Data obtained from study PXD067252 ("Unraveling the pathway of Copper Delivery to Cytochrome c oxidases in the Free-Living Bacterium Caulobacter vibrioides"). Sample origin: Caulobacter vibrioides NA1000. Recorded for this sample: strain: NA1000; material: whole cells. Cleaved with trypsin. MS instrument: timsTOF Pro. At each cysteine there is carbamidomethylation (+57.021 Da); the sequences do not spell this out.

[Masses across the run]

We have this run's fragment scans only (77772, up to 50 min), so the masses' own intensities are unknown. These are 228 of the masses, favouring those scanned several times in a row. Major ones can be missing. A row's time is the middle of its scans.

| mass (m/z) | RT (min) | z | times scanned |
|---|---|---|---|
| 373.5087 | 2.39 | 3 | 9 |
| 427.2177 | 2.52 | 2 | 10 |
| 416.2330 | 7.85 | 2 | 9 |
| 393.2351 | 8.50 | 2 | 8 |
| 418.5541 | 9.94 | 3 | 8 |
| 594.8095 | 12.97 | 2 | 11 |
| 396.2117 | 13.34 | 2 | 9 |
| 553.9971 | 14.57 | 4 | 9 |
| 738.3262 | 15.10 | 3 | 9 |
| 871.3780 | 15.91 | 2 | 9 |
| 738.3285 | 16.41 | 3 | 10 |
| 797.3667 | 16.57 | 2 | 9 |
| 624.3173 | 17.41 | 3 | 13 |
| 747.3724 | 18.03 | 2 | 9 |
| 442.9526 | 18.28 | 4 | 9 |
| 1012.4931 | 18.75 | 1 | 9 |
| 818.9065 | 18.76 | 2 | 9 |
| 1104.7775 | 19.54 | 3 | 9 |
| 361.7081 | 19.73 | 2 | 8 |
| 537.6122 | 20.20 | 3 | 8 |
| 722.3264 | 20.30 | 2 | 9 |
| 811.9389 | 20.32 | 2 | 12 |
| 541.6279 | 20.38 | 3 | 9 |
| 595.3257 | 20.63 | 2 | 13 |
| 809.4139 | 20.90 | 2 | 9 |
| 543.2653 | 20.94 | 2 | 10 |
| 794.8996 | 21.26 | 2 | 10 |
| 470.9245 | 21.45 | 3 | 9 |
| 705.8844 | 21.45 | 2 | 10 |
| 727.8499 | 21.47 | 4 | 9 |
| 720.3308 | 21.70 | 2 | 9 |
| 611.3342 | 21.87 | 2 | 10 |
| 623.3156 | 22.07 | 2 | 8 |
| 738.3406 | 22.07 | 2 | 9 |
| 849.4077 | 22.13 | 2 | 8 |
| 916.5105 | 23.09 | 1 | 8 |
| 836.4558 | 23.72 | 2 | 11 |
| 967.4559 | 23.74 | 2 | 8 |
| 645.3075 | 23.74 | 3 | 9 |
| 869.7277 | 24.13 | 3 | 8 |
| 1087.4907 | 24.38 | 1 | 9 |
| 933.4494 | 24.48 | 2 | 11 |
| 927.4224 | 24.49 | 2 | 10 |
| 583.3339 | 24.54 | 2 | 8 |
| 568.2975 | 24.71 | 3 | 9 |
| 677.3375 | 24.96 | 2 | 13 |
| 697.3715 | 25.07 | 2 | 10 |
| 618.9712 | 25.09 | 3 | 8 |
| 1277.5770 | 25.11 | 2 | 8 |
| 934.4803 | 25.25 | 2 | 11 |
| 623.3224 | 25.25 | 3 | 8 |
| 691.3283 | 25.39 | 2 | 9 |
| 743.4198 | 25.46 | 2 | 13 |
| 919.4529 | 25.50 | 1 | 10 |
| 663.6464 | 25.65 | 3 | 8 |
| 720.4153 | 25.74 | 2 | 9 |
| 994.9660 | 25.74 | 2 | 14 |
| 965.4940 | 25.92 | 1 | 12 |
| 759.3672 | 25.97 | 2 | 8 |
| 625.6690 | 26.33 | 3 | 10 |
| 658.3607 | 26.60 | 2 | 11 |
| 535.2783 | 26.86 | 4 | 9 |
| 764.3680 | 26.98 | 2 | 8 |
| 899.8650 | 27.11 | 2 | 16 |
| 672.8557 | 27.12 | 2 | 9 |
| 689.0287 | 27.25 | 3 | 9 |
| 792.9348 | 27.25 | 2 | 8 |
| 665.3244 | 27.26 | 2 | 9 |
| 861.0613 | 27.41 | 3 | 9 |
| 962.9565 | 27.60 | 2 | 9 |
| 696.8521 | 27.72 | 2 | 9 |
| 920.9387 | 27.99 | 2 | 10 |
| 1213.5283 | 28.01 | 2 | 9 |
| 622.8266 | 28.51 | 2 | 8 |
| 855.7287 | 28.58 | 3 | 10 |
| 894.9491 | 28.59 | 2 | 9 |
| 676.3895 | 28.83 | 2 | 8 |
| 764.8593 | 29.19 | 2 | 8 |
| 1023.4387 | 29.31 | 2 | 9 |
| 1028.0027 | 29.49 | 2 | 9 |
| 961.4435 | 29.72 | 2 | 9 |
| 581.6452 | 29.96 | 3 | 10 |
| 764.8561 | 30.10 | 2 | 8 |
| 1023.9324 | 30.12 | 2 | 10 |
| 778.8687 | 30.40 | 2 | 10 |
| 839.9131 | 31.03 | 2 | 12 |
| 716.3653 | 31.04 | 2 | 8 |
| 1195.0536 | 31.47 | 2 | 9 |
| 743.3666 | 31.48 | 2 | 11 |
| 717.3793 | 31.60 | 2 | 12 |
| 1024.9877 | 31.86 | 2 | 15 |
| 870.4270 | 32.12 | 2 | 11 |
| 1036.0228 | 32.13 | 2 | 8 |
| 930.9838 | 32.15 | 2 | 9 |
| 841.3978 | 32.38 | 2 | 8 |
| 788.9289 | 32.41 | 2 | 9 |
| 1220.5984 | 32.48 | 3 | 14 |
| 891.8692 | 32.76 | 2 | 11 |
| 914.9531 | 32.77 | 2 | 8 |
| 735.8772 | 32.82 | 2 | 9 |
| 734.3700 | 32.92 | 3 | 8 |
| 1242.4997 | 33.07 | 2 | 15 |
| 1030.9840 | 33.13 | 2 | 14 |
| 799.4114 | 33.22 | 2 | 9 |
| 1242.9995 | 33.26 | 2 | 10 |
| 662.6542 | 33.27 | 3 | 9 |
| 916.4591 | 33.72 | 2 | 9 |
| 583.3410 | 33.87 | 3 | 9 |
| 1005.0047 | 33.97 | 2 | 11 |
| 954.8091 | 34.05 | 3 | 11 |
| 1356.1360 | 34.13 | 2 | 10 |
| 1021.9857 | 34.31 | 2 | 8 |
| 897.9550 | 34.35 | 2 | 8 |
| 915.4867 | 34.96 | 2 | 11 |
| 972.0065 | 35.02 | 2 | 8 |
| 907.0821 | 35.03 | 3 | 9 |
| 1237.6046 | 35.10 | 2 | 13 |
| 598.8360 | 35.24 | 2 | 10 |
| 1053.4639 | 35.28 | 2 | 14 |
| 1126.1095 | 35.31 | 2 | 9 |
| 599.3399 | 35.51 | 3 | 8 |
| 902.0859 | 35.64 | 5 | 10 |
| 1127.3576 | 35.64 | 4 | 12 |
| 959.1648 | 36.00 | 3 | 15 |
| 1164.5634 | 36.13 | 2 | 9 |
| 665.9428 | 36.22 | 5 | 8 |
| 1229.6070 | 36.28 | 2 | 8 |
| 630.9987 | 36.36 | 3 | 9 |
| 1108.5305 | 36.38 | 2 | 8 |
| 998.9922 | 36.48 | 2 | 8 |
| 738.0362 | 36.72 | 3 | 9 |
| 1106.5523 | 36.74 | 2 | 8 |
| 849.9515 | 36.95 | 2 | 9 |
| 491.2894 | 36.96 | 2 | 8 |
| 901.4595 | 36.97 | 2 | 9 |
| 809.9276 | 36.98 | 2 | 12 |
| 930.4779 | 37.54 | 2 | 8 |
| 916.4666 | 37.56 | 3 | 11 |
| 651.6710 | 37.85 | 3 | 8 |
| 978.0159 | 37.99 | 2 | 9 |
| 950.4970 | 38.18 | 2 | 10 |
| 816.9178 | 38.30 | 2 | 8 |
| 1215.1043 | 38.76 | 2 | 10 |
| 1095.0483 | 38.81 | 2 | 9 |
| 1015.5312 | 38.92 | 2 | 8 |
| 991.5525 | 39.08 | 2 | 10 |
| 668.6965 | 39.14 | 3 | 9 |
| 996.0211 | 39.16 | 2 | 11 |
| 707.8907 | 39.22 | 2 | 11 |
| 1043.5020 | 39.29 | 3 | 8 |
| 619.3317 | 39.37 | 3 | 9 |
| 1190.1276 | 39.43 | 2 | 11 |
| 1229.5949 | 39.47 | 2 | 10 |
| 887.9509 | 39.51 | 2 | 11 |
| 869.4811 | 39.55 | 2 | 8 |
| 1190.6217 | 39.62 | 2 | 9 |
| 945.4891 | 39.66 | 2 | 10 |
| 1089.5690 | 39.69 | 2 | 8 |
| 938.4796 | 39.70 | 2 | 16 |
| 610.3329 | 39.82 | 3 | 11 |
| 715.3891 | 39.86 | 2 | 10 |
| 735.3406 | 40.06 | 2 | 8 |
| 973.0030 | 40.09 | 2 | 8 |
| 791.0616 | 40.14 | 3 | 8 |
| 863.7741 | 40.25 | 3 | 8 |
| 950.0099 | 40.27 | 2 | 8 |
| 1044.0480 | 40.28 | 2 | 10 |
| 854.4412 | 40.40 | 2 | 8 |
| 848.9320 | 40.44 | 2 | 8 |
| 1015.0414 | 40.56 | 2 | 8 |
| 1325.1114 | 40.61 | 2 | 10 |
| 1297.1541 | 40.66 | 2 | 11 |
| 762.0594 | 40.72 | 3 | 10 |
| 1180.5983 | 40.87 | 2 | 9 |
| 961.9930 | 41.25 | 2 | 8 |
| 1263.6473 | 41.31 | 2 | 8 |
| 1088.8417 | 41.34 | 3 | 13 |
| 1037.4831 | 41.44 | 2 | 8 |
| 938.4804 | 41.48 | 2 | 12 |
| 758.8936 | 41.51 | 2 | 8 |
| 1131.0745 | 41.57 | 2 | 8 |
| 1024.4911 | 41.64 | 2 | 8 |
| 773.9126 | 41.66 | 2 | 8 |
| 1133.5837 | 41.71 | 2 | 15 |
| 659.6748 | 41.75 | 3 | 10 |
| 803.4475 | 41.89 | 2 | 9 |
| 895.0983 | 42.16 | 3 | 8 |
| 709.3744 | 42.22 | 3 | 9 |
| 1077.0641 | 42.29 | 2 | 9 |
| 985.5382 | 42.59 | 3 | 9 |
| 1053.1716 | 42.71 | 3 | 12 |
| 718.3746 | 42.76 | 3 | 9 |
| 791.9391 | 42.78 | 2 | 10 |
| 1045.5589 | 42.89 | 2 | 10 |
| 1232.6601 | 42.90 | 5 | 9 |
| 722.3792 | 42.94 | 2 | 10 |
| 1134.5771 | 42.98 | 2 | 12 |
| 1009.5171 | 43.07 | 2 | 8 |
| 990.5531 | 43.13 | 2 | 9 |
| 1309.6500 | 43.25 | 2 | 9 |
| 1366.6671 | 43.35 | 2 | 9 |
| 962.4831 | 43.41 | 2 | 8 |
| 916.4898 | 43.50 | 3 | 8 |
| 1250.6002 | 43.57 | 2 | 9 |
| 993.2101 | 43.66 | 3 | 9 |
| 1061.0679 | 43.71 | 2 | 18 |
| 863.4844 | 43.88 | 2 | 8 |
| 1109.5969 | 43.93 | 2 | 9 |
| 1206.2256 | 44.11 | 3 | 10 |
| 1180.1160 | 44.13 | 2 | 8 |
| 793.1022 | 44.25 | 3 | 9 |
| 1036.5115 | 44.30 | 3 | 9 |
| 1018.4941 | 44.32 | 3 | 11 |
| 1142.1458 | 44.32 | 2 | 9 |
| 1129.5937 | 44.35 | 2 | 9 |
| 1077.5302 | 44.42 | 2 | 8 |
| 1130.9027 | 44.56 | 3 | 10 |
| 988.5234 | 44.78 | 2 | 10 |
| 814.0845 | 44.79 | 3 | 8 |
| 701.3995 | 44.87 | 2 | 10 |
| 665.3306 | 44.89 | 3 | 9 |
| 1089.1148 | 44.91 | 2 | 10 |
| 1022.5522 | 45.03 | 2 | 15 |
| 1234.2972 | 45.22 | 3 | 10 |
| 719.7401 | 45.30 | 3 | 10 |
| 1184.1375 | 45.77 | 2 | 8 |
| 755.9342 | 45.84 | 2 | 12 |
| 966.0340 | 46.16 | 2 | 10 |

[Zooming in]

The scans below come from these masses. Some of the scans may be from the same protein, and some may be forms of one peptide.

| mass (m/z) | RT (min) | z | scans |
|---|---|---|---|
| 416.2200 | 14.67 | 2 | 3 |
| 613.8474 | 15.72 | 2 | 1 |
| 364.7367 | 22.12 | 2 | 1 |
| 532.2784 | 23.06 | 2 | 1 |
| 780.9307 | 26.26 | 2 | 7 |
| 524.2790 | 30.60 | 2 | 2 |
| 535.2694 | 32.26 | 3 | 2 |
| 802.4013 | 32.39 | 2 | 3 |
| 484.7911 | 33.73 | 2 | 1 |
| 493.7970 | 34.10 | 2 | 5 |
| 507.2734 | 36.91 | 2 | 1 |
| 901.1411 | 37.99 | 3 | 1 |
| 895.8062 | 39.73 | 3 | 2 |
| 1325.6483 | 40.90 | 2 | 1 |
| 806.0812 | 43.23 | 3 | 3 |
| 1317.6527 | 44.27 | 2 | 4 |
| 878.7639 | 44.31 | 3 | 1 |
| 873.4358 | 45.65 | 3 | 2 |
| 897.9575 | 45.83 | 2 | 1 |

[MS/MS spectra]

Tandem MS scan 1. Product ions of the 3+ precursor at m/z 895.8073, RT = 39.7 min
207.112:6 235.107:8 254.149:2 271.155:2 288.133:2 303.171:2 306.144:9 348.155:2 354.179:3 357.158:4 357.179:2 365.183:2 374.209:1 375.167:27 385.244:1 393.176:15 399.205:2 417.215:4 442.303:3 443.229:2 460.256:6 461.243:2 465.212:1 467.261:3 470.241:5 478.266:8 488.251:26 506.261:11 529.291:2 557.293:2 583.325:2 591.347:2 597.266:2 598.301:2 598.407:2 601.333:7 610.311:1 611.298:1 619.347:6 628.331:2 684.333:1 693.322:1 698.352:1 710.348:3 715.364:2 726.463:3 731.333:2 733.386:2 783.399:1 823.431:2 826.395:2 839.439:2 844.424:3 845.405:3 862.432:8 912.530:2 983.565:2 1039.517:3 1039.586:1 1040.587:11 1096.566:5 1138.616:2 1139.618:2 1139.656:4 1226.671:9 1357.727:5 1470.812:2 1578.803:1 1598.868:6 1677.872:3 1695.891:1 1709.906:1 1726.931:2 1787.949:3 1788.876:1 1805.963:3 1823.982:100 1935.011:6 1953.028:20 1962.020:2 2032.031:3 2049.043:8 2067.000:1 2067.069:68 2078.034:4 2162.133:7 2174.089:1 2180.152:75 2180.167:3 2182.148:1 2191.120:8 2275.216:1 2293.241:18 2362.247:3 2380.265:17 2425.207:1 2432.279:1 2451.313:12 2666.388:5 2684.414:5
Top hit: SFASIINEPQGAIMSVGAGEQRPVVK
Confidence: 99%
Source protein: Acetyltransferase component of pyruvate dehydrogenase complex (CCNA_01803, A0A0H3C893)
Labelled peaks: 207.11 is a2, 235.11 is b2, 288.13 is b3-H2O, 306.14 is b3, 354.18 is PQGA internal, 357.18 is INE internal, 365.18 is a4, 375.17 is b4-H2O, 385.24 is ASII internal, 393.18 is b4, 442.30 is y4, 467.26 is PQGAI internal, 478.27 is a5, 488.25 is b5-H2O, 506.26 is b5, 591.35 is a6, 598.30 is PQGAIM internal, 598.41 is y5, 601.33 is b6-H2O, 619.35 is b6, 726.46 is y6, 733.39 is b7, 844.42 is b8-H2O, 845.41 is b8-NH3, 862.43 is b8, 912.53 is y8, 983.57 is y9, 1040.59 is y10, 1138.62 is y22-NH3++, 1139.66 is y11, 1357.73 is y13, 1470.81 is y14, 1598.87 is y16, 1709.91 is y17-NH3, 1726.93 is y17, 1805.96 is y18-H2O, 1823.98 is y18, 1935.01 is y19-H2O, 1953.03 is y19, 2049.04 is y20-H2O, 2067.07 is y20, 2162.13 is y21-H2O, 2180.15 is y21, 2275.22 is y22-H2O, 2293.24 is y22, 2362.25 is y23-H2O, 2380.27 is y23, 2451.31 is y24

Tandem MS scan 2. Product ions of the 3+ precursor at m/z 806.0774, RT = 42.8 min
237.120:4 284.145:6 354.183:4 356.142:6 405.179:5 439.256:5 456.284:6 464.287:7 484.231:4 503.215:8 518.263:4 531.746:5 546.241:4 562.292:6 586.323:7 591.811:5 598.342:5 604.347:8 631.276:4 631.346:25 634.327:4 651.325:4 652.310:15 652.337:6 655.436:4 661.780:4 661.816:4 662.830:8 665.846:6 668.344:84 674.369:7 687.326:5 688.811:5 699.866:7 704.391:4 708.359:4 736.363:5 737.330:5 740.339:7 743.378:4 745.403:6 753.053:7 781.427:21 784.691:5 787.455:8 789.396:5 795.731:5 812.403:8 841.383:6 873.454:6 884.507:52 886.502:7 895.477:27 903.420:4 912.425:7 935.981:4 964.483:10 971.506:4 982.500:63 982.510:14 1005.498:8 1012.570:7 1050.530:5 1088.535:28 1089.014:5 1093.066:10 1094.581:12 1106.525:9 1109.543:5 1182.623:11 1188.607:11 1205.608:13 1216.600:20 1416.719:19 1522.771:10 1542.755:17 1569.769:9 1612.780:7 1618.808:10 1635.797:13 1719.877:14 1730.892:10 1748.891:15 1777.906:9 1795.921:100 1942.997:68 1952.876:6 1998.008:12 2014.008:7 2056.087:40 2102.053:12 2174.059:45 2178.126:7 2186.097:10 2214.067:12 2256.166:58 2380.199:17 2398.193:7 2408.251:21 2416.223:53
Top hit: LKPEEFQGGTFSISNLGM[Oxidation]FGIK
Confidence: 90%
Source protein: Acetyltransferase component of pyruvate dehydrogenase complex (CCNA_01803, A0A0H3C893)
Labelled peaks: 405.18 is EFQ internal, 464.29 is y4, 503.22 is PEEF internal, 591.81 is y11++, 604.35 is y6-CH4SO, 631.28 is PEEFQ internal, 651.33 is y6-NH3, 652.31 is b12-H2O++, 668.34 is y6, 781.43 is y7, 895.48 is y8, 964.48 is y9-H2O, 982.50 is y9, 1182.62 is y11, 1216.60 is b11-H2O, 1416.72 is b13-H2O, 1635.80 is b15, 1730.89 is b16-H2O, 1748.89 is b16, 2416.22 is precursor

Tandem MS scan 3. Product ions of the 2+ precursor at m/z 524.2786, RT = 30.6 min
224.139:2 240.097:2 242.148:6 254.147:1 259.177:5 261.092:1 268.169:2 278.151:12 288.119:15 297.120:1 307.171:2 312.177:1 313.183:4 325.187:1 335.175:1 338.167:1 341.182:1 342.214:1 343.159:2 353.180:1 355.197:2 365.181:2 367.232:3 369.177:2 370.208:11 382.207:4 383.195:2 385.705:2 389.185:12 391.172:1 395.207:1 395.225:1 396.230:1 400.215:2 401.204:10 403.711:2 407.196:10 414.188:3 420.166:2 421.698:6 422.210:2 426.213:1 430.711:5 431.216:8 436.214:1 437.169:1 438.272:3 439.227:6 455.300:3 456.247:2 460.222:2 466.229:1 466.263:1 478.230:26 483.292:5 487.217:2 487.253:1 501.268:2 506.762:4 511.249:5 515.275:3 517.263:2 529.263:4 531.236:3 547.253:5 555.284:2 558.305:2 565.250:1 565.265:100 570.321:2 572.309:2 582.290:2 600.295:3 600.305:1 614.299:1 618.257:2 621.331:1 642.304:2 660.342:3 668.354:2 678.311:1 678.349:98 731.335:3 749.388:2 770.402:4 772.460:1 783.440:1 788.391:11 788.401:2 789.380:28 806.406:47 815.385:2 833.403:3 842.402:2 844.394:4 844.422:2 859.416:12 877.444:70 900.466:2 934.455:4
Top hit: GLAQISAEMK
Confidence: 99%
Source protein: Acetyltransferase component of pyruvate dehydrogenase complex (CCNA_01803, A0A0H3C893)
Labelled peaks: 224.14 is b3-H2O, 242.15 is b3, 261.09 is EM internal, 278.15 is y2, 288.12 is SAE internal, 342.21 is a4, 353.18 is b4-NH3, 370.21 is b4, 389.19 is y3-H2O, 401.20 is ISAE internal, 403.71 is y7++, 407.20 is y3, 430.71 is y8-NH3++, 439.23 is y8++, 455.30 is a5, 460.22 is y4-H2O, 466.26 is b5-NH3, 478.23 is y4, 483.29 is b5, 487.25 is y9-NH3++, 515.28 is precursor-H2O++, 547.25 is y5-H2O, 565.27 is y5, 570.32 is b6, 660.34 is y6-H2O, 678.35 is y6, 770.40 is b8, 788.40 is y7-H2O, 789.38 is y7-NH3, 806.41 is y7, 877.44 is y8

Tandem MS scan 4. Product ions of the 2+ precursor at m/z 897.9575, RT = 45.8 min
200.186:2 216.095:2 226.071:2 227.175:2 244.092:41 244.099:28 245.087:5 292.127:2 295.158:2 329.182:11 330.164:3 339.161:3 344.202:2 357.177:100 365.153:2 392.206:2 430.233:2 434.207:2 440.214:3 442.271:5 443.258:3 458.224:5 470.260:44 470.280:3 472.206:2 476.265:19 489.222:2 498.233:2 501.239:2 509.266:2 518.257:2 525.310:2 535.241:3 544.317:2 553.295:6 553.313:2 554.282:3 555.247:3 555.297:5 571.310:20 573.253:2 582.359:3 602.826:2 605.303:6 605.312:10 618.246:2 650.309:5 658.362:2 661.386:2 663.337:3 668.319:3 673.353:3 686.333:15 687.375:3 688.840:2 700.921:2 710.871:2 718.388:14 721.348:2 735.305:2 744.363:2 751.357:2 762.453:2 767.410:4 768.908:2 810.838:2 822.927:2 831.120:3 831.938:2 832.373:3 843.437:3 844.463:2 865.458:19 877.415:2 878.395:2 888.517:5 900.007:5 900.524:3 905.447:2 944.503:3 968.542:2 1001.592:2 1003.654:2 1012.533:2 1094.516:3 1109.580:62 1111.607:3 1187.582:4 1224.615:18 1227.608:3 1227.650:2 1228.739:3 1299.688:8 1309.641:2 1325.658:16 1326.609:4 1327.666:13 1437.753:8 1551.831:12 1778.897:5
Top hit: DQLITDPFFLEMIGR
Confidence: 99%
Source protein: LacI-family transcriptional regulator SucR (CCNA_01195, A0A0H3C7J3)
Labelled peaks: 216.10 is a2, 227.18 is LI internal, 244.09 is b2, 329.18 is a3, 330.16 is ITD internal, 339.16 is b3-H2O, 357.18 is b3, 470.26 is b4, 476.27 is y4, 553.30 is b5-H2O, 554.28 is b5-NH3, 555.30 is y9++, 571.31 is b5, 605.30 is y5, 663.34 is y11++, 668.32 is b6-H2O, 686.33 is b6, 710.87 is y12-H2O++, 718.39 is y6, 767.41 is y13-H2O++, 831.94 is y14-NH3++, 865.46 is y7, 1012.53 is y8, 1109.58 is y9, 1224.62 is y10, 1325.66 is y11, 1551.83 is y13

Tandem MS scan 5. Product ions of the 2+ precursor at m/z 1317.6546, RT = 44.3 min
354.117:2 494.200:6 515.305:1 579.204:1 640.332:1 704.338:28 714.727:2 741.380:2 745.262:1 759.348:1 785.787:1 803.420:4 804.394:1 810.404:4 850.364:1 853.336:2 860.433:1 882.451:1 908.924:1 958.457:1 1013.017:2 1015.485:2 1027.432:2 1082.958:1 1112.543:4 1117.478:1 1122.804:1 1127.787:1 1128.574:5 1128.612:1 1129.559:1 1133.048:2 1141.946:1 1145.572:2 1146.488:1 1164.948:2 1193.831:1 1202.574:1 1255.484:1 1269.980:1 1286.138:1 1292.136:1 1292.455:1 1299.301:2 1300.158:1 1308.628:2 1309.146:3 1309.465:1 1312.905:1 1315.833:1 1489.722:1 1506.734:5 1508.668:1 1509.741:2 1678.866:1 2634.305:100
Top hit: QIQSLEQMGIPAGSYDLVPLDGM[Oxidation]R
Confidence: 90%
Source protein: Acetyltransferase component of pyruvate dehydrogenase complex (CCNA_01803, A0A0H3C893)
Labelled peaks: 494.20 is y4, 704.34 is y6, 803.42 is y7, 810.40 is y15++, 958.46 is b8, 1015.49 is b9, 1128.57 is b10, 1133.05 is y21++, 1308.63 is precursor-H2O++, 1309.15 is precursor-NH3++, 1489.72 is y14-NH3, 1506.73 is y14

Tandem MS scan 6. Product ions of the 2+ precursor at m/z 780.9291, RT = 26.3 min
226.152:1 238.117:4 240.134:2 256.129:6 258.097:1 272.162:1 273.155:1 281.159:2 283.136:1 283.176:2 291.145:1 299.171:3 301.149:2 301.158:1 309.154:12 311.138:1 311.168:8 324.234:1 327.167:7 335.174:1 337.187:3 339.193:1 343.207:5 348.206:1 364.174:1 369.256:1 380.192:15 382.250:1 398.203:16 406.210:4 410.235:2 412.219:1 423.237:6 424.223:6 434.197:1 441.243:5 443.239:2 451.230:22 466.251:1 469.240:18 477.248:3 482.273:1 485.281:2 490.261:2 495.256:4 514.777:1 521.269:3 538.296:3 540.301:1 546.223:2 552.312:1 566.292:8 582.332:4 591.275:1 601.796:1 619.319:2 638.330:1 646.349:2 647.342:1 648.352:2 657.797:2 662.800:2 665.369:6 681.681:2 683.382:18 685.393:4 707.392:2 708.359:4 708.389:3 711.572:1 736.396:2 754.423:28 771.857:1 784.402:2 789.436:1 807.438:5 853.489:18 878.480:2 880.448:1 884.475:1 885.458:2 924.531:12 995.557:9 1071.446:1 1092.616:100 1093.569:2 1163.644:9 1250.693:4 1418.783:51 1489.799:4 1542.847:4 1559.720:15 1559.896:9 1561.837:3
Top hit: AAPASAPAAVAPTAAAPR
Confidence: 99%
Source protein: Acetyltransferase component of pyruvate dehydrogenase complex (CCNA_01803, A0A0H3C893)
Labelled peaks: 238.12 is PAS-H2O internal, 240.13 is b3, 256.13 is PAS internal, 283.18 is a4, 311.17 is b4, 327.17 is APAS internal, 343.21 is y3, 380.19 is b5-H2O, 398.20 is b5, 412.22 is PTAAA internal, 441.24 is a6, 451.23 is b6-H2O, 469.24 is b6, 485.28 is y5, 495.26 is PASAPA internal, 538.30 is y12-NH3++, 566.29 is b7, 582.33 is y13++, 619.32 is b8-H2O, 665.37 is y7-H2O, 683.38 is y7, 708.36 is b9, 736.40 is y8-H2O, 754.42 is y8, 789.44 is b10-H2O, 807.44 is b10, 853.49 is y9, 878.48 is b11, 924.53 is y10, 995.56 is y11, 1092.62 is y12, 1163.64 is y13, 1250.69 is y14, 1418.78 is y16, 1489.80 is y17

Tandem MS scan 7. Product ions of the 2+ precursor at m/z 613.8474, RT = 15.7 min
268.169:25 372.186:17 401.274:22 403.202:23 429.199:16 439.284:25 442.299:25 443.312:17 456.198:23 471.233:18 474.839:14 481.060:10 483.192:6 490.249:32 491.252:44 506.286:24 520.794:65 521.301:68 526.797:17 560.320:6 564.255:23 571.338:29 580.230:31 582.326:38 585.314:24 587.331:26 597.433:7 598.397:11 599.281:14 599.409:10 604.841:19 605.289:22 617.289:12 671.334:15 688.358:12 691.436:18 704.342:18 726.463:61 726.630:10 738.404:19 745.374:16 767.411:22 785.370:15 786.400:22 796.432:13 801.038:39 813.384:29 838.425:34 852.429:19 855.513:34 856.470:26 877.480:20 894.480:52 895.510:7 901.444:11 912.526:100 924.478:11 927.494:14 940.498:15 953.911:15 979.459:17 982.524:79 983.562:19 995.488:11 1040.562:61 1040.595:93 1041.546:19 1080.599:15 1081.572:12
Relative to scan 1, the neutral mass is about 1458.72 Da lighter. The peaks in common include scan 1's y4, y5, y6, y8, y9 and y10.
Top hit: SVGAGEQRPVVK
Confidence: 99%
Source protein: Acetyltransferase component of pyruvate dehydrogenase complex (CCNA_01803, A0A0H3C893)
Labelled peaks: 372.19 is b5, 442.30 is y4, 471.23 is GEQR internal, 491.25 is b10++, 520.79 is y10++, 598.40 is y5, 604.84 is precursor-H2O++, 726.46 is y6, 855.51 is y7, 895.51 is y8-NH3, 912.53 is y8, 983.56 is y9, 1040.60 is y10, 1080.60 is b11

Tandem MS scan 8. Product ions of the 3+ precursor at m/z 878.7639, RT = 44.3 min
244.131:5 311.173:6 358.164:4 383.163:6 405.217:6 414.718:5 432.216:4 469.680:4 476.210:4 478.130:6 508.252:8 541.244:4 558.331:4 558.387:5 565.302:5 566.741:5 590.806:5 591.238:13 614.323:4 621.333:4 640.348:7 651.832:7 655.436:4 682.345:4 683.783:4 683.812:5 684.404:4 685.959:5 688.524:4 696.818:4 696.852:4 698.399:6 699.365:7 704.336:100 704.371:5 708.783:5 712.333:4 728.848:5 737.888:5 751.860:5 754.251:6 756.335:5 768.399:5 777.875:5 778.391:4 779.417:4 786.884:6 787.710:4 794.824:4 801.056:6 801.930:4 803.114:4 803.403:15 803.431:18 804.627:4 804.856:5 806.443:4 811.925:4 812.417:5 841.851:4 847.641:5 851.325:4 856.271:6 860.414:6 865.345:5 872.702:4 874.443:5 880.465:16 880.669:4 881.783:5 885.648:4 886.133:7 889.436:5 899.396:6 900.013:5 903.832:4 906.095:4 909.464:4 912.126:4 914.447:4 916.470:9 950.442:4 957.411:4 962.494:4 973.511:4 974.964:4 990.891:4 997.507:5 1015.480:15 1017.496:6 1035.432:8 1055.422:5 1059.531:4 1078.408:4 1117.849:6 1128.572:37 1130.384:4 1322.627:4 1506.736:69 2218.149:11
The same neutral mass as scan 5, at another charge and at about the same time. Shared peaks include scan 5's b9, b10, y6, y7 and y14.
Top hit: QIQSLEQMGIPAGSYDLVPLDGM[Oxidation]R
Confidence: 60%
Competing matches: something unlisted (40%)
Source protein: Acetyltransferase component of pyruvate dehydrogenase complex (CCNA_01803, A0A0H3C893), if the peptide is right
Labelled peaks: 476.21 is PAGSY internal, 591.24 is PAGSYD internal, 682.35 is b6-NH3, 696.82 is y13-NH3++, 699.37 is b6, 704.34 is y6, 803.40 is y7, 1015.48 is b9, 1128.57 is b10, 1506.74 is y14

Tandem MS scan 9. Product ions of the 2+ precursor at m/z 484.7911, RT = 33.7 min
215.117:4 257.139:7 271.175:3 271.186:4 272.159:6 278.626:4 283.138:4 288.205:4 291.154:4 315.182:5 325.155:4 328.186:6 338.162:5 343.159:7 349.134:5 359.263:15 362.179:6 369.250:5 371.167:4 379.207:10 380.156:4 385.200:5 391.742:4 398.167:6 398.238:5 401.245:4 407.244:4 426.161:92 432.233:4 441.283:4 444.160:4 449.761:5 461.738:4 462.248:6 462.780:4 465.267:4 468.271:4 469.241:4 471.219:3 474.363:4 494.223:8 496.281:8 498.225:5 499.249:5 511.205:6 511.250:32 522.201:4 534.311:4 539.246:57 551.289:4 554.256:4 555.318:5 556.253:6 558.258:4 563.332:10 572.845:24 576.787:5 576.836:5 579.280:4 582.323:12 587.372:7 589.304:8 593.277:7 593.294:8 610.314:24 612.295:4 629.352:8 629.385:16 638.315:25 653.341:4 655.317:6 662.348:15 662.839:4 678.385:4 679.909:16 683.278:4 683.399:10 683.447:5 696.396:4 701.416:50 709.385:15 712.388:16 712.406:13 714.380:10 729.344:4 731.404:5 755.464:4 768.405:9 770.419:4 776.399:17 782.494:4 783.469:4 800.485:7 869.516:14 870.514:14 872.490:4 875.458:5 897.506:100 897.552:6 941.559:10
Top hit: VS[Dehydrated]VNDIVIK
Confidence: 90%
Source protein: Acetyltransferase component of pyruvate dehydrogenase complex (CCNA_01803, A0A0H3C893)
Labelled peaks: 359.26 is y3, 391.74 is y7-H2O++, 582.32 is a6, 587.37 is y5, 593.29 is b6-NH3, 610.31 is b6, 683.40 is y6-H2O, 701.42 is y6, 709.39 is b7, 783.47 is y7-NH3, 800.49 is y7, 869.52 is y8, 870.51 is y8 isotope

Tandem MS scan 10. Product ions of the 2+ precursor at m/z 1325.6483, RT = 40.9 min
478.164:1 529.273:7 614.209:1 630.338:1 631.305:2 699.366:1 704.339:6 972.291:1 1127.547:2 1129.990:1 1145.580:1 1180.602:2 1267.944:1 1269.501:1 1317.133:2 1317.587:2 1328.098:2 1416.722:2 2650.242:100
Top hit: QIQSLEQM[Oxidation]GIPAGSYDLVPLDGM[Oxidation]R
Confidence: 60%
Competing matches: something unlisted (40%)
Source protein: Acetyltransferase component of pyruvate dehydrogenase complex (CCNA_01803, A0A0H3C893), if the peptide is right
Labelled peaks: 699.37 is b6, 704.34 is y6, 1127.55 is b10-NH3, 1317.13 is precursor-NH3++

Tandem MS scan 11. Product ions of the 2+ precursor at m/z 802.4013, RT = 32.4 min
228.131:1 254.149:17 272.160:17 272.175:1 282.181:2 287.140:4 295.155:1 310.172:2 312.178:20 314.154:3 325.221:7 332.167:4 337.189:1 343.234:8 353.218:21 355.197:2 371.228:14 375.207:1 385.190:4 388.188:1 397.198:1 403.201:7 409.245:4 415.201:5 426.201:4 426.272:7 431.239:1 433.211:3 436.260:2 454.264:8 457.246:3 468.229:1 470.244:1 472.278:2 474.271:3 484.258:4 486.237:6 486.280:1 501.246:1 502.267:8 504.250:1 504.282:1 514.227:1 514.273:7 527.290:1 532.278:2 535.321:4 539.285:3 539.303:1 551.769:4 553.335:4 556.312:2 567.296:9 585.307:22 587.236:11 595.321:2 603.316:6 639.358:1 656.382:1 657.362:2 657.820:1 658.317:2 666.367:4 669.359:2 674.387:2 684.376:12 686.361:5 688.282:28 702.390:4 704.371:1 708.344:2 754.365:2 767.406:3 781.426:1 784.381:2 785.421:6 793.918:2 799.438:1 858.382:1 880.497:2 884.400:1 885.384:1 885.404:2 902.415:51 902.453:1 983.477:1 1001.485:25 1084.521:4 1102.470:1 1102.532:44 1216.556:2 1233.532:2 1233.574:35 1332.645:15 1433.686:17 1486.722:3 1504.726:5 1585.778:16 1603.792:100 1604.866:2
Top hit: VATVMTVTLTCDHR
Confidence: 99%
Source protein: Acetyltransferase component of pyruvate dehydrogenase complex (CCNA_01803, A0A0H3C893)
Labelled peaks: 254.15 is b3-H2O, 272.16 is b3, 295.16 is y2-NH3, 312.18 is y2, 343.23 is a4, 353.22 is b4-H2O, 371.23 is b4, 403.20 is ATVM internal, 433.21 is TVMT internal, 474.27 is a5, 484.26 is b5-H2O, 501.25 is y8++, 502.27 is b5, 551.77 is y9++, 585.31 is b6-H2O, 587.24 is y4, 603.32 is b6, 657.82 is y11-H2O++, 658.32 is y11-H2O++ isotope, 674.39 is a7, 684.38 is b7-H2O, 688.28 is y5, 702.39 is b7, 708.34 is y12-H2O++, 785.42 is b8-H2O, 884.40 is y7-H2O, 885.38 is y7-NH3, 902.42 is y7, 983.48 is y8-H2O, 1001.49 is y8, 1084.52 is y9-H2O, 1102.53 is y9, 1216.56 is y10-NH3, 1233.57 is y10, 1332.65 is y11, 1433.69 is y12, 1486.72 is y13-H2O, 1504.73 is y13, 1603.79 is precursor

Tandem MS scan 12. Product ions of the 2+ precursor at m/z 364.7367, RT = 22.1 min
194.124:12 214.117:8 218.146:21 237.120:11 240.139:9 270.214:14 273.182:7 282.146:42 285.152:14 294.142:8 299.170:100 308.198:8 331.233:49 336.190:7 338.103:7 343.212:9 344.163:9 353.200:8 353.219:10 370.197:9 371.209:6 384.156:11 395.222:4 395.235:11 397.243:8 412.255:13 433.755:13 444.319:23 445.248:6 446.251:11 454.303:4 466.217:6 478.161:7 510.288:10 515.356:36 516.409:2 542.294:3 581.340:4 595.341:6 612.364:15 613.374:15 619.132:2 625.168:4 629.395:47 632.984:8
Top hit: VNALIAK
Confidence: 99%
Source protein: Acetyltransferase component of pyruvate dehydrogenase complex (CCNA_01803, A0A0H3C893)
Labelled peaks: 214.12 is b2, 218.15 is y2, 285.15 is b3, 299.17 is NAL internal, 331.23 is y3, 412.26 is NALI internal, 444.32 is y4, 515.36 is y5, 612.36 is y6-NH3, 629.40 is y6

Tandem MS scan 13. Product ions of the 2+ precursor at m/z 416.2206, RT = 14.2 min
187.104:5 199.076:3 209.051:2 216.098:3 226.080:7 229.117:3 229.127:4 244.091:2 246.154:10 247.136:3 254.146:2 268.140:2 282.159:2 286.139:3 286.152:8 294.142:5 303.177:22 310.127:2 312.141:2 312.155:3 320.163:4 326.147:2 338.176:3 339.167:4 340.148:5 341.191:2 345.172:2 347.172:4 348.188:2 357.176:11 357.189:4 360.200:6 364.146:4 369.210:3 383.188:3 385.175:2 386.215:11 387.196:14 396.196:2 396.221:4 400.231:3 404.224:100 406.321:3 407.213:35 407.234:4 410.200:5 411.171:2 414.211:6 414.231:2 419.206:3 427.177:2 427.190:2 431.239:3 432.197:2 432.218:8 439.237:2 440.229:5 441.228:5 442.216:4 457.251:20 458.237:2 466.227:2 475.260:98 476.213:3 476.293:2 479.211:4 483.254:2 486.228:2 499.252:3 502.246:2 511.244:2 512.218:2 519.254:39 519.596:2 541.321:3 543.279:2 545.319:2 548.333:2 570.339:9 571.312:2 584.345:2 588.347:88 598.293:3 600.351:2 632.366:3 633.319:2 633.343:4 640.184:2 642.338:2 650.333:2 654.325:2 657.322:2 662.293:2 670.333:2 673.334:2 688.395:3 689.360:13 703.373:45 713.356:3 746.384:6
Top hit: QDLATGAR
Confidence: 99%
Source protein: LacI-family transcriptional regulator SucR (CCNA_01195, A0A0H3C7J3)
Labelled peaks: 216.10 is a2, 226.08 is b2-H2O, 229.12 is DL internal, 229.13 is y2-NH3, 244.09 is b2, 246.15 is y2, 286.15 is y3-NH3, 303.18 is y3, 339.17 is b3-H2O, 340.15 is b3-NH3, 357.18 is b3, 386.22 is y4-H2O, 387.20 is y4-NH3, 404.22 is y4, 407.21 is precursor-H2O++, 410.20 is b4-H2O, 457.25 is y5-H2O, 458.24 is y5-NH3, 475.26 is y5, 511.24 is b5-H2O, 570.34 is y6-H2O, 571.31 is y6-NH3, 588.35 is y6, 657.32 is b7, 703.37 is y7

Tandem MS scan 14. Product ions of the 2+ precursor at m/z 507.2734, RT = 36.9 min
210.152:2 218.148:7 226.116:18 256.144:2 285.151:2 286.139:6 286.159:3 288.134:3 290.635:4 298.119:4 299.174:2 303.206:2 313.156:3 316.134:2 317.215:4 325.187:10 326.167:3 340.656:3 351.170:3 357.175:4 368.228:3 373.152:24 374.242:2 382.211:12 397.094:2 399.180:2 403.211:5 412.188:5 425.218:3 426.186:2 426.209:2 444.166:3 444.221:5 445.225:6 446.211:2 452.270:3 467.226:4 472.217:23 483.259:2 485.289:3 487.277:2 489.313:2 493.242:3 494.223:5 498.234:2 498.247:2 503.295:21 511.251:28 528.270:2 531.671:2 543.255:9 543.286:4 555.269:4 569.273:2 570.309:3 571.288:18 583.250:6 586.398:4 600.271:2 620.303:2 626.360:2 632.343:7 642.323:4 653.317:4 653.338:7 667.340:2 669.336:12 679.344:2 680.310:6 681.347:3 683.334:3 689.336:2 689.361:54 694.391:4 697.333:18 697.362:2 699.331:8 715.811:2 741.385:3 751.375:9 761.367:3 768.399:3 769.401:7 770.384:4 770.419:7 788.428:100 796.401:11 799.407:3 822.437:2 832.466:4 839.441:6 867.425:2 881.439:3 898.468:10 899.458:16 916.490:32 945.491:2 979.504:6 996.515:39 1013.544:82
Top hit: not identified

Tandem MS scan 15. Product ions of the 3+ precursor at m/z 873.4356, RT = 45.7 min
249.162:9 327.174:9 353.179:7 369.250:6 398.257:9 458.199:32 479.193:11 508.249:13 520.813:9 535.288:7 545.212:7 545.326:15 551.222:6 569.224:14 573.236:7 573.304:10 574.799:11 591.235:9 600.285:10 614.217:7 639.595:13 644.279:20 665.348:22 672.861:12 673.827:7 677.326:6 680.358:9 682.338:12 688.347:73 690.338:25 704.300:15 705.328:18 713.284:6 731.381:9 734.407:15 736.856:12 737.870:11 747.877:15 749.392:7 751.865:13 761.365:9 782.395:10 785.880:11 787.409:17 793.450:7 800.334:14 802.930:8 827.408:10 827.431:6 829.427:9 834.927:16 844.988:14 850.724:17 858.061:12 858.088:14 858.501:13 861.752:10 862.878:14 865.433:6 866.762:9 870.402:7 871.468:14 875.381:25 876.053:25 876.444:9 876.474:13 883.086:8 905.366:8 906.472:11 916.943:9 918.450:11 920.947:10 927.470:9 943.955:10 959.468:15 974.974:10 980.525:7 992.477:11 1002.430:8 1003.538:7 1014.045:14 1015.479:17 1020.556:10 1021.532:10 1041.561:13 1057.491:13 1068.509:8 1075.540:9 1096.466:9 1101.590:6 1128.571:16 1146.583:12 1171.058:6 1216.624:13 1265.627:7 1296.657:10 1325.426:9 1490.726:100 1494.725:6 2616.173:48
Against scan 5, this peptide measures about 16.01 Da lighter. Recurring here: scan 5's b9 and b10. Shifted by that mass: that scan's y7 to 787.41, y14 to 1490.73.
Top hit: QIQSLEQMGIPAGSYDLVPLDGMR
Confidence: 90%
Source protein: Acetyltransferase component of pyruvate dehydrogenase complex (CCNA_01803, A0A0H3C893)
Labelled peaks: 353.18 is b3-NH3, 682.34 is b6-NH3, 688.35 is y6, 736.86 is y14-H2O++, 787.41 is y7, 827.43 is b7, 1015.48 is b9, 1128.57 is b10, 1265.63 is y11, 1296.66 is b12, 1490.73 is y14

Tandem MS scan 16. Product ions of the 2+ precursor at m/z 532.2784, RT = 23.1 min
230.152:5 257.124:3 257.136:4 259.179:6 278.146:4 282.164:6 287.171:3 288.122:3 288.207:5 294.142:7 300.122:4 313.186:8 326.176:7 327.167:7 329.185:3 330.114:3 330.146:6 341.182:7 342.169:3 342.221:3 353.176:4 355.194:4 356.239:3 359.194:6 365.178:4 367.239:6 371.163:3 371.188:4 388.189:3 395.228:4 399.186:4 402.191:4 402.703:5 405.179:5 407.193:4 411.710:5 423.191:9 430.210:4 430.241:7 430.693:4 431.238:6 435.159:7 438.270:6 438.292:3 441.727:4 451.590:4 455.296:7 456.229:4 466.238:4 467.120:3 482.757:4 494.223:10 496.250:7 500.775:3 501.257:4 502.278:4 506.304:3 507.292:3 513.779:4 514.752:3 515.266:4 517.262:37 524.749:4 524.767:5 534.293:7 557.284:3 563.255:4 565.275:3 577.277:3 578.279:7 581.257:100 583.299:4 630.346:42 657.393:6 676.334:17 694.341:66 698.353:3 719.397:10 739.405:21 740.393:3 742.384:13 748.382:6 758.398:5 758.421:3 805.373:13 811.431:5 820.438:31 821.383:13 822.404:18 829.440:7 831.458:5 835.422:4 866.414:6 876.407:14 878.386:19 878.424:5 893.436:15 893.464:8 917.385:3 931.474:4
Relative to scan 3, this peptide measures about 16.00 Da heavier. Shifted by that mass: scan 3's y2 to 294.14, y3 to 423.19, y4 to 494.22, y5 to 581.26, y6 to 694.34.
Top hit: GLAQISAEM[Oxidation]K
Confidence: 99%
Source protein: Acetyltransferase component of pyruvate dehydrogenase complex (CCNA_01803, A0A0H3C893)
Labelled peaks: 294.14 is y2, 313.19 is LAQ internal, 353.18 is b4-NH3, 359.19 is y3-CH4SO, 402.70 is y7-H2O++, 405.18 is y3-H2O, 411.71 is y7++, 423.19 is y3, 494.22 is y4, 517.26 is y5-CH4SO, 563.26 is y5-H2O, 581.26 is y5, 630.35 is y6-CH4SO, 676.33 is y6-H2O, 694.34 is y6, 758.40 is y7-CH4SO, 805.37 is y7-NH3, 822.40 is y7, 829.44 is y8-CH4SO, 876.41 is y8-NH3, 893.44 is y8

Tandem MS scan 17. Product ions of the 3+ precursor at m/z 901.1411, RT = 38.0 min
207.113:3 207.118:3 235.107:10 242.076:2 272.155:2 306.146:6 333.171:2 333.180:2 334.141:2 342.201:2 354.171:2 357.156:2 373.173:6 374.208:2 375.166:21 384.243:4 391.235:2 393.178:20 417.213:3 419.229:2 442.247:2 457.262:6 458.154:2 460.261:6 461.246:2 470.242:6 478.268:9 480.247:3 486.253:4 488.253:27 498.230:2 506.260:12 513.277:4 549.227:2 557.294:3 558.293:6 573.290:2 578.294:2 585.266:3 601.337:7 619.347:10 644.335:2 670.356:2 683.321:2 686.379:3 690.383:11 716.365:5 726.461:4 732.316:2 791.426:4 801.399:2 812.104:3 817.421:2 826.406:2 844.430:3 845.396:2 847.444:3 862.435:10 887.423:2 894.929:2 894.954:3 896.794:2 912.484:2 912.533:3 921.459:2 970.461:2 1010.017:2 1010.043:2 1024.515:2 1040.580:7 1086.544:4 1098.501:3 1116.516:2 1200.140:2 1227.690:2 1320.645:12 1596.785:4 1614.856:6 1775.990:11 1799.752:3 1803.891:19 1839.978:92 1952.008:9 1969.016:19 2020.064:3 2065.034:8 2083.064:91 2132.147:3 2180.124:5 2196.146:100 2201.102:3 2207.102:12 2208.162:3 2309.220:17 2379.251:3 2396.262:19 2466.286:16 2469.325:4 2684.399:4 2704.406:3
Against scan 1, the neutral mass is about 16.00 Da heavier. The peaks in common include that scan's b3, b4, b5, b6, b8, y6, y8 and y10. Moved by the same mass: scan 1's y16 to 1614.86, y18 to 1839.98, y19 to 1969.02, y20 to 2083.06, y21 to 2196.15.
Top hit: SFASIINEPQGAIM[Oxidation]SVGAGEQRPVVK
Confidence: 90%
Source protein: Acetyltransferase component of pyruvate dehydrogenase complex (CCNA_01803, A0A0H3C893)
Labelled peaks: 207.11 is a2, 235.11 is b2, 306.15 is b3, 334.14 is M[Oxidation]SV internal, 375.17 is b4-H2O, 393.18 is b4, 419.23 is FASI internal, 478.27 is a5, 488.25 is b5-H2O, 506.26 is b5, 601.34 is b6-H2O, 619.35 is b6, 716.37 is b7-NH3, 726.46 is y6, 844.43 is b8-H2O, 845.40 is b8-NH3, 862.44 is b8, 912.53 is y8, 1040.58 is y10, 1614.86 is y16, 1839.98 is y18, 1952.01 is y19-NH3, 1969.02 is y19, 2065.03 is y20-H2O, 2083.06 is y20, 2132.15 is y21-CH4SO, 2196.15 is y21, 2309.22 is y22, 2379.25 is y23-NH3, 2396.26 is y23

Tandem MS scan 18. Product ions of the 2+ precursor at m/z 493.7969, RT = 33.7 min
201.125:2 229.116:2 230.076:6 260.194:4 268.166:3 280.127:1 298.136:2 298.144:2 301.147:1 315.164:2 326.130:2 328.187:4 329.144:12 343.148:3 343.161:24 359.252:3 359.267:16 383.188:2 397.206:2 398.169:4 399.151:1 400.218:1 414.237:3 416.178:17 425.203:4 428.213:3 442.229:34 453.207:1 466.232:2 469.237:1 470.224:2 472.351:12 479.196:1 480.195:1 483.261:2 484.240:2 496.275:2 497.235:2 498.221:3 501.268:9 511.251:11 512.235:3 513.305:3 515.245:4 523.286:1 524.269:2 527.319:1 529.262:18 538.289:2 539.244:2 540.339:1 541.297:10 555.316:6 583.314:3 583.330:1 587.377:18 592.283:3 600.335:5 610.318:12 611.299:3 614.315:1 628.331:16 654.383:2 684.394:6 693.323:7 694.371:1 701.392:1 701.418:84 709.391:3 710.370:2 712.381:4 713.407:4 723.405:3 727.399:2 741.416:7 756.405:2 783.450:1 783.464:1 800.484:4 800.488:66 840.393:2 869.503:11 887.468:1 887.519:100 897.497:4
Against scan 9, this peptide measures about 18.01 Da heavier. Recurring here: scan 9's y3, y5, y6 and y7. Moved by the same mass: scan 9's b6 to 628.33, b7 to 727.40, y8 to 887.52.
Top hit: VSVNDIVIK
Confidence: 99%
Source protein: Acetyltransferase component of pyruvate dehydrogenase complex (CCNA_01803, A0A0H3C893)
Labelled peaks: 201.13 is DI-CO internal, 229.12 is DI internal, 230.08 is ND internal, 260.19 is y2, 268.17 is b3-H2O, 328.19 is DIV internal, 329.14 is VND internal, 343.16 is NDI internal, 359.27 is y3, 383.19 is b4-NH3, 400.22 is b4, 416.18 is SVND internal, 442.23 is VNDI internal, 472.35 is y4, 497.24 is b5-H2O, 498.22 is b5-NH3, 515.25 is b5, 587.38 is y5, 600.34 is a6, 610.32 is b6-H2O, 611.30 is b6-NH3, 628.33 is b6, 684.39 is y6-NH3, 701.42 is y6, 709.39 is b7-H2O, 710.37 is b7-NH3, 727.40 is b7, 783.46 is y7-NH3, 800.49 is y7, 869.50 is y8-H2O, 887.52 is y8

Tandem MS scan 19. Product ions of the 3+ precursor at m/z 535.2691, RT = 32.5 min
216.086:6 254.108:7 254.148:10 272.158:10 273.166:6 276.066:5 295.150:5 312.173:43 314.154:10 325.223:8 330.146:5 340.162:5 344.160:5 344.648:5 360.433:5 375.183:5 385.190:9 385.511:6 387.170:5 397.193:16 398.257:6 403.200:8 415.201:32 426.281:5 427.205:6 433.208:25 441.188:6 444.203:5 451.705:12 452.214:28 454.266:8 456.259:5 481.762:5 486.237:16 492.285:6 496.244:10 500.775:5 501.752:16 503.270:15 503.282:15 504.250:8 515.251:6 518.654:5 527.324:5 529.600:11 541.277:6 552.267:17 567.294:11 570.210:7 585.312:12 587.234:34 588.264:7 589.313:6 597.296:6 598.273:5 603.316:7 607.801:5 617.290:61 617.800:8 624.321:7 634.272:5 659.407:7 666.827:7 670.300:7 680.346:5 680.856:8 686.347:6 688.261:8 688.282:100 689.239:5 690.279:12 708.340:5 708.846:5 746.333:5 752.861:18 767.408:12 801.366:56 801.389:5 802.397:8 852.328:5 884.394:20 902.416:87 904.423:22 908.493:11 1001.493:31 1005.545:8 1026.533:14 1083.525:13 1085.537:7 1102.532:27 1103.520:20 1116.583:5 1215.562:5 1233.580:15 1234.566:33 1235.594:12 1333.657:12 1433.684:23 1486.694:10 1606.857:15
Same neutral mass as scan 11, at another charge and at about the same time. Shared peaks include scan 11's y2, y4, y5, y7, y8, y9, y10 and y12.
Top hit: VATVMTVTLTCDHR
Confidence: 99%
Source protein: Acetyltransferase component of pyruvate dehydrogenase complex (CCNA_01803, A0A0H3C893)
Labelled peaks: 254.15 is b3-H2O, 272.16 is b3, 276.07 is CD internal, 295.15 is y2-NH3, 312.17 is y2, 344.65 is y5++, 403.20 is ATVM internal, 427.21 is y3, 433.21 is TVMT internal, 451.71 is y7++, 529.60 is precursor-NH3+++, 570.21 is y4-NH3, 585.31 is b6-H2O, 587.23 is y4, 603.32 is b6, 617.29 is y10++, 666.83 is y11++, 688.28 is y5, 708.34 is y12-H2O++, 708.85 is y12-NH3++, 752.86 is y13++, 801.37 is y6, 802.40 is precursor++, 884.39 is y7-H2O, 902.42 is y7, 1001.49 is y8, 1102.53 is y9, 1215.56 is y10-H2O, 1233.58 is y10, 1433.68 is y12, 1486.69 is y13-H2O

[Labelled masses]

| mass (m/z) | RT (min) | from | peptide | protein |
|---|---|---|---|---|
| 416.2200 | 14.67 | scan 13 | QDLATGAR | LacI-family transcriptional regulator SucR (A0A0H3C7J3) |
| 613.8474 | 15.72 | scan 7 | SVGAGEQRPVVK | Acetyltransferase component of pyruvate dehydrogenase complex (A0A0H3C893) |
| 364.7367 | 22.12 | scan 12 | VNALIAK | Acetyltransferase component of pyruvate dehydrogenase complex (A0A0H3C893) |
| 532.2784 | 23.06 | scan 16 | GLAQISAEM[Oxidation]K | Acetyltransferase component of pyruvate dehydrogenase complex (A0A0H3C893) |
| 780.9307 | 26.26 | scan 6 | AAPASAPAAVAPTAAAPR | Acetyltransferase component of pyruvate dehydrogenase complex (A0A0H3C893) |
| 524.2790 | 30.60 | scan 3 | GLAQISAEMK | Acetyltransferase component of pyruvate dehydrogenase complex (A0A0H3C893) |
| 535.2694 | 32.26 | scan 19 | VATVMTVTLTCDHR | Acetyltransferase component of pyruvate dehydrogenase complex (A0A0H3C893) |
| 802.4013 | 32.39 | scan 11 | VATVMTVTLTCDHR | Acetyltransferase component of pyruvate dehydrogenase complex (A0A0H3C893) |
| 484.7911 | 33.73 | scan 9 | VS[Dehydrated]VNDIVIK | Acetyltransferase component of pyruvate dehydrogenase complex (A0A0H3C893) |
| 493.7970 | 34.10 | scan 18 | VSVNDIVIK | Acetyltransferase component of pyruvate dehydrogenase complex (A0A0H3C893) |
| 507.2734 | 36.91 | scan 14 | unassigned | - |
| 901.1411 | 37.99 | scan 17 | SFASIINEPQGAIM[Oxidation]SVGAGEQRPVVK | Acetyltransferase component of pyruvate dehydrogenase complex (A0A0H3C893) |
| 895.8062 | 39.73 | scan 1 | SFASIINEPQGAIMSVGAGEQRPVVK | Acetyltransferase component of pyruvate dehydrogenase complex (A0A0H3C893) |
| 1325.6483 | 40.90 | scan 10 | QIQSLEQM[Oxidation]GIPAGSYDLVPLDGM[Oxidation]R (uncertain) | Acetyltransferase component of pyruvate dehydrogenase complex (A0A0H3C893), if the peptide is right |
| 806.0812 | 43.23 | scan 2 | LKPEEFQGGTFSISNLGM[Oxidation]FGIK | Acetyltransferase component of pyruvate dehydrogenase complex (A0A0H3C893) |
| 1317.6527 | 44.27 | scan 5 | QIQSLEQMGIPAGSYDLVPLDGM[Oxidation]R | Acetyltransferase component of pyruvate dehydrogenase complex (A0A0H3C893) |
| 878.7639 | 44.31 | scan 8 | QIQSLEQMGIPAGSYDLVPLDGM[Oxidation]R (uncertain) | Acetyltransferase component of pyruvate dehydrogenase complex (A0A0H3C893), if the peptide is right |
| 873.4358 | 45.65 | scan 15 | QIQSLEQMGIPAGSYDLVPLDGMR | Acetyltransferase component of pyruvate dehydrogenase complex (A0A0H3C893) |
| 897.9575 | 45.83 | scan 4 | DQLITDPFFLEMIGR | LacI-family transcriptional regulator SucR (A0A0H3C7J3) |

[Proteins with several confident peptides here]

- Scans 1, 2, 3, 5, 6, 7, 9, 11, 12, 15, 16, 17, 18 and 19: 9 peptides of Acetyltransferase component of pyruvate dehydrogenase complex (CCNA_01803, A0A0H3C893). These scans cover residues 70-76, 170-211, 257-265, 316-325, 336-383 and 389-402 of its 428 residues. Scans 8 and 10 may belong here too.
- Scans 4 and 13: 2 peptides of LacI-family transcriptional regulator SucR (CCNA_01195, A0A0H3C7J3). These scans cover residues 84-98 and 305-312 of its 341 residues.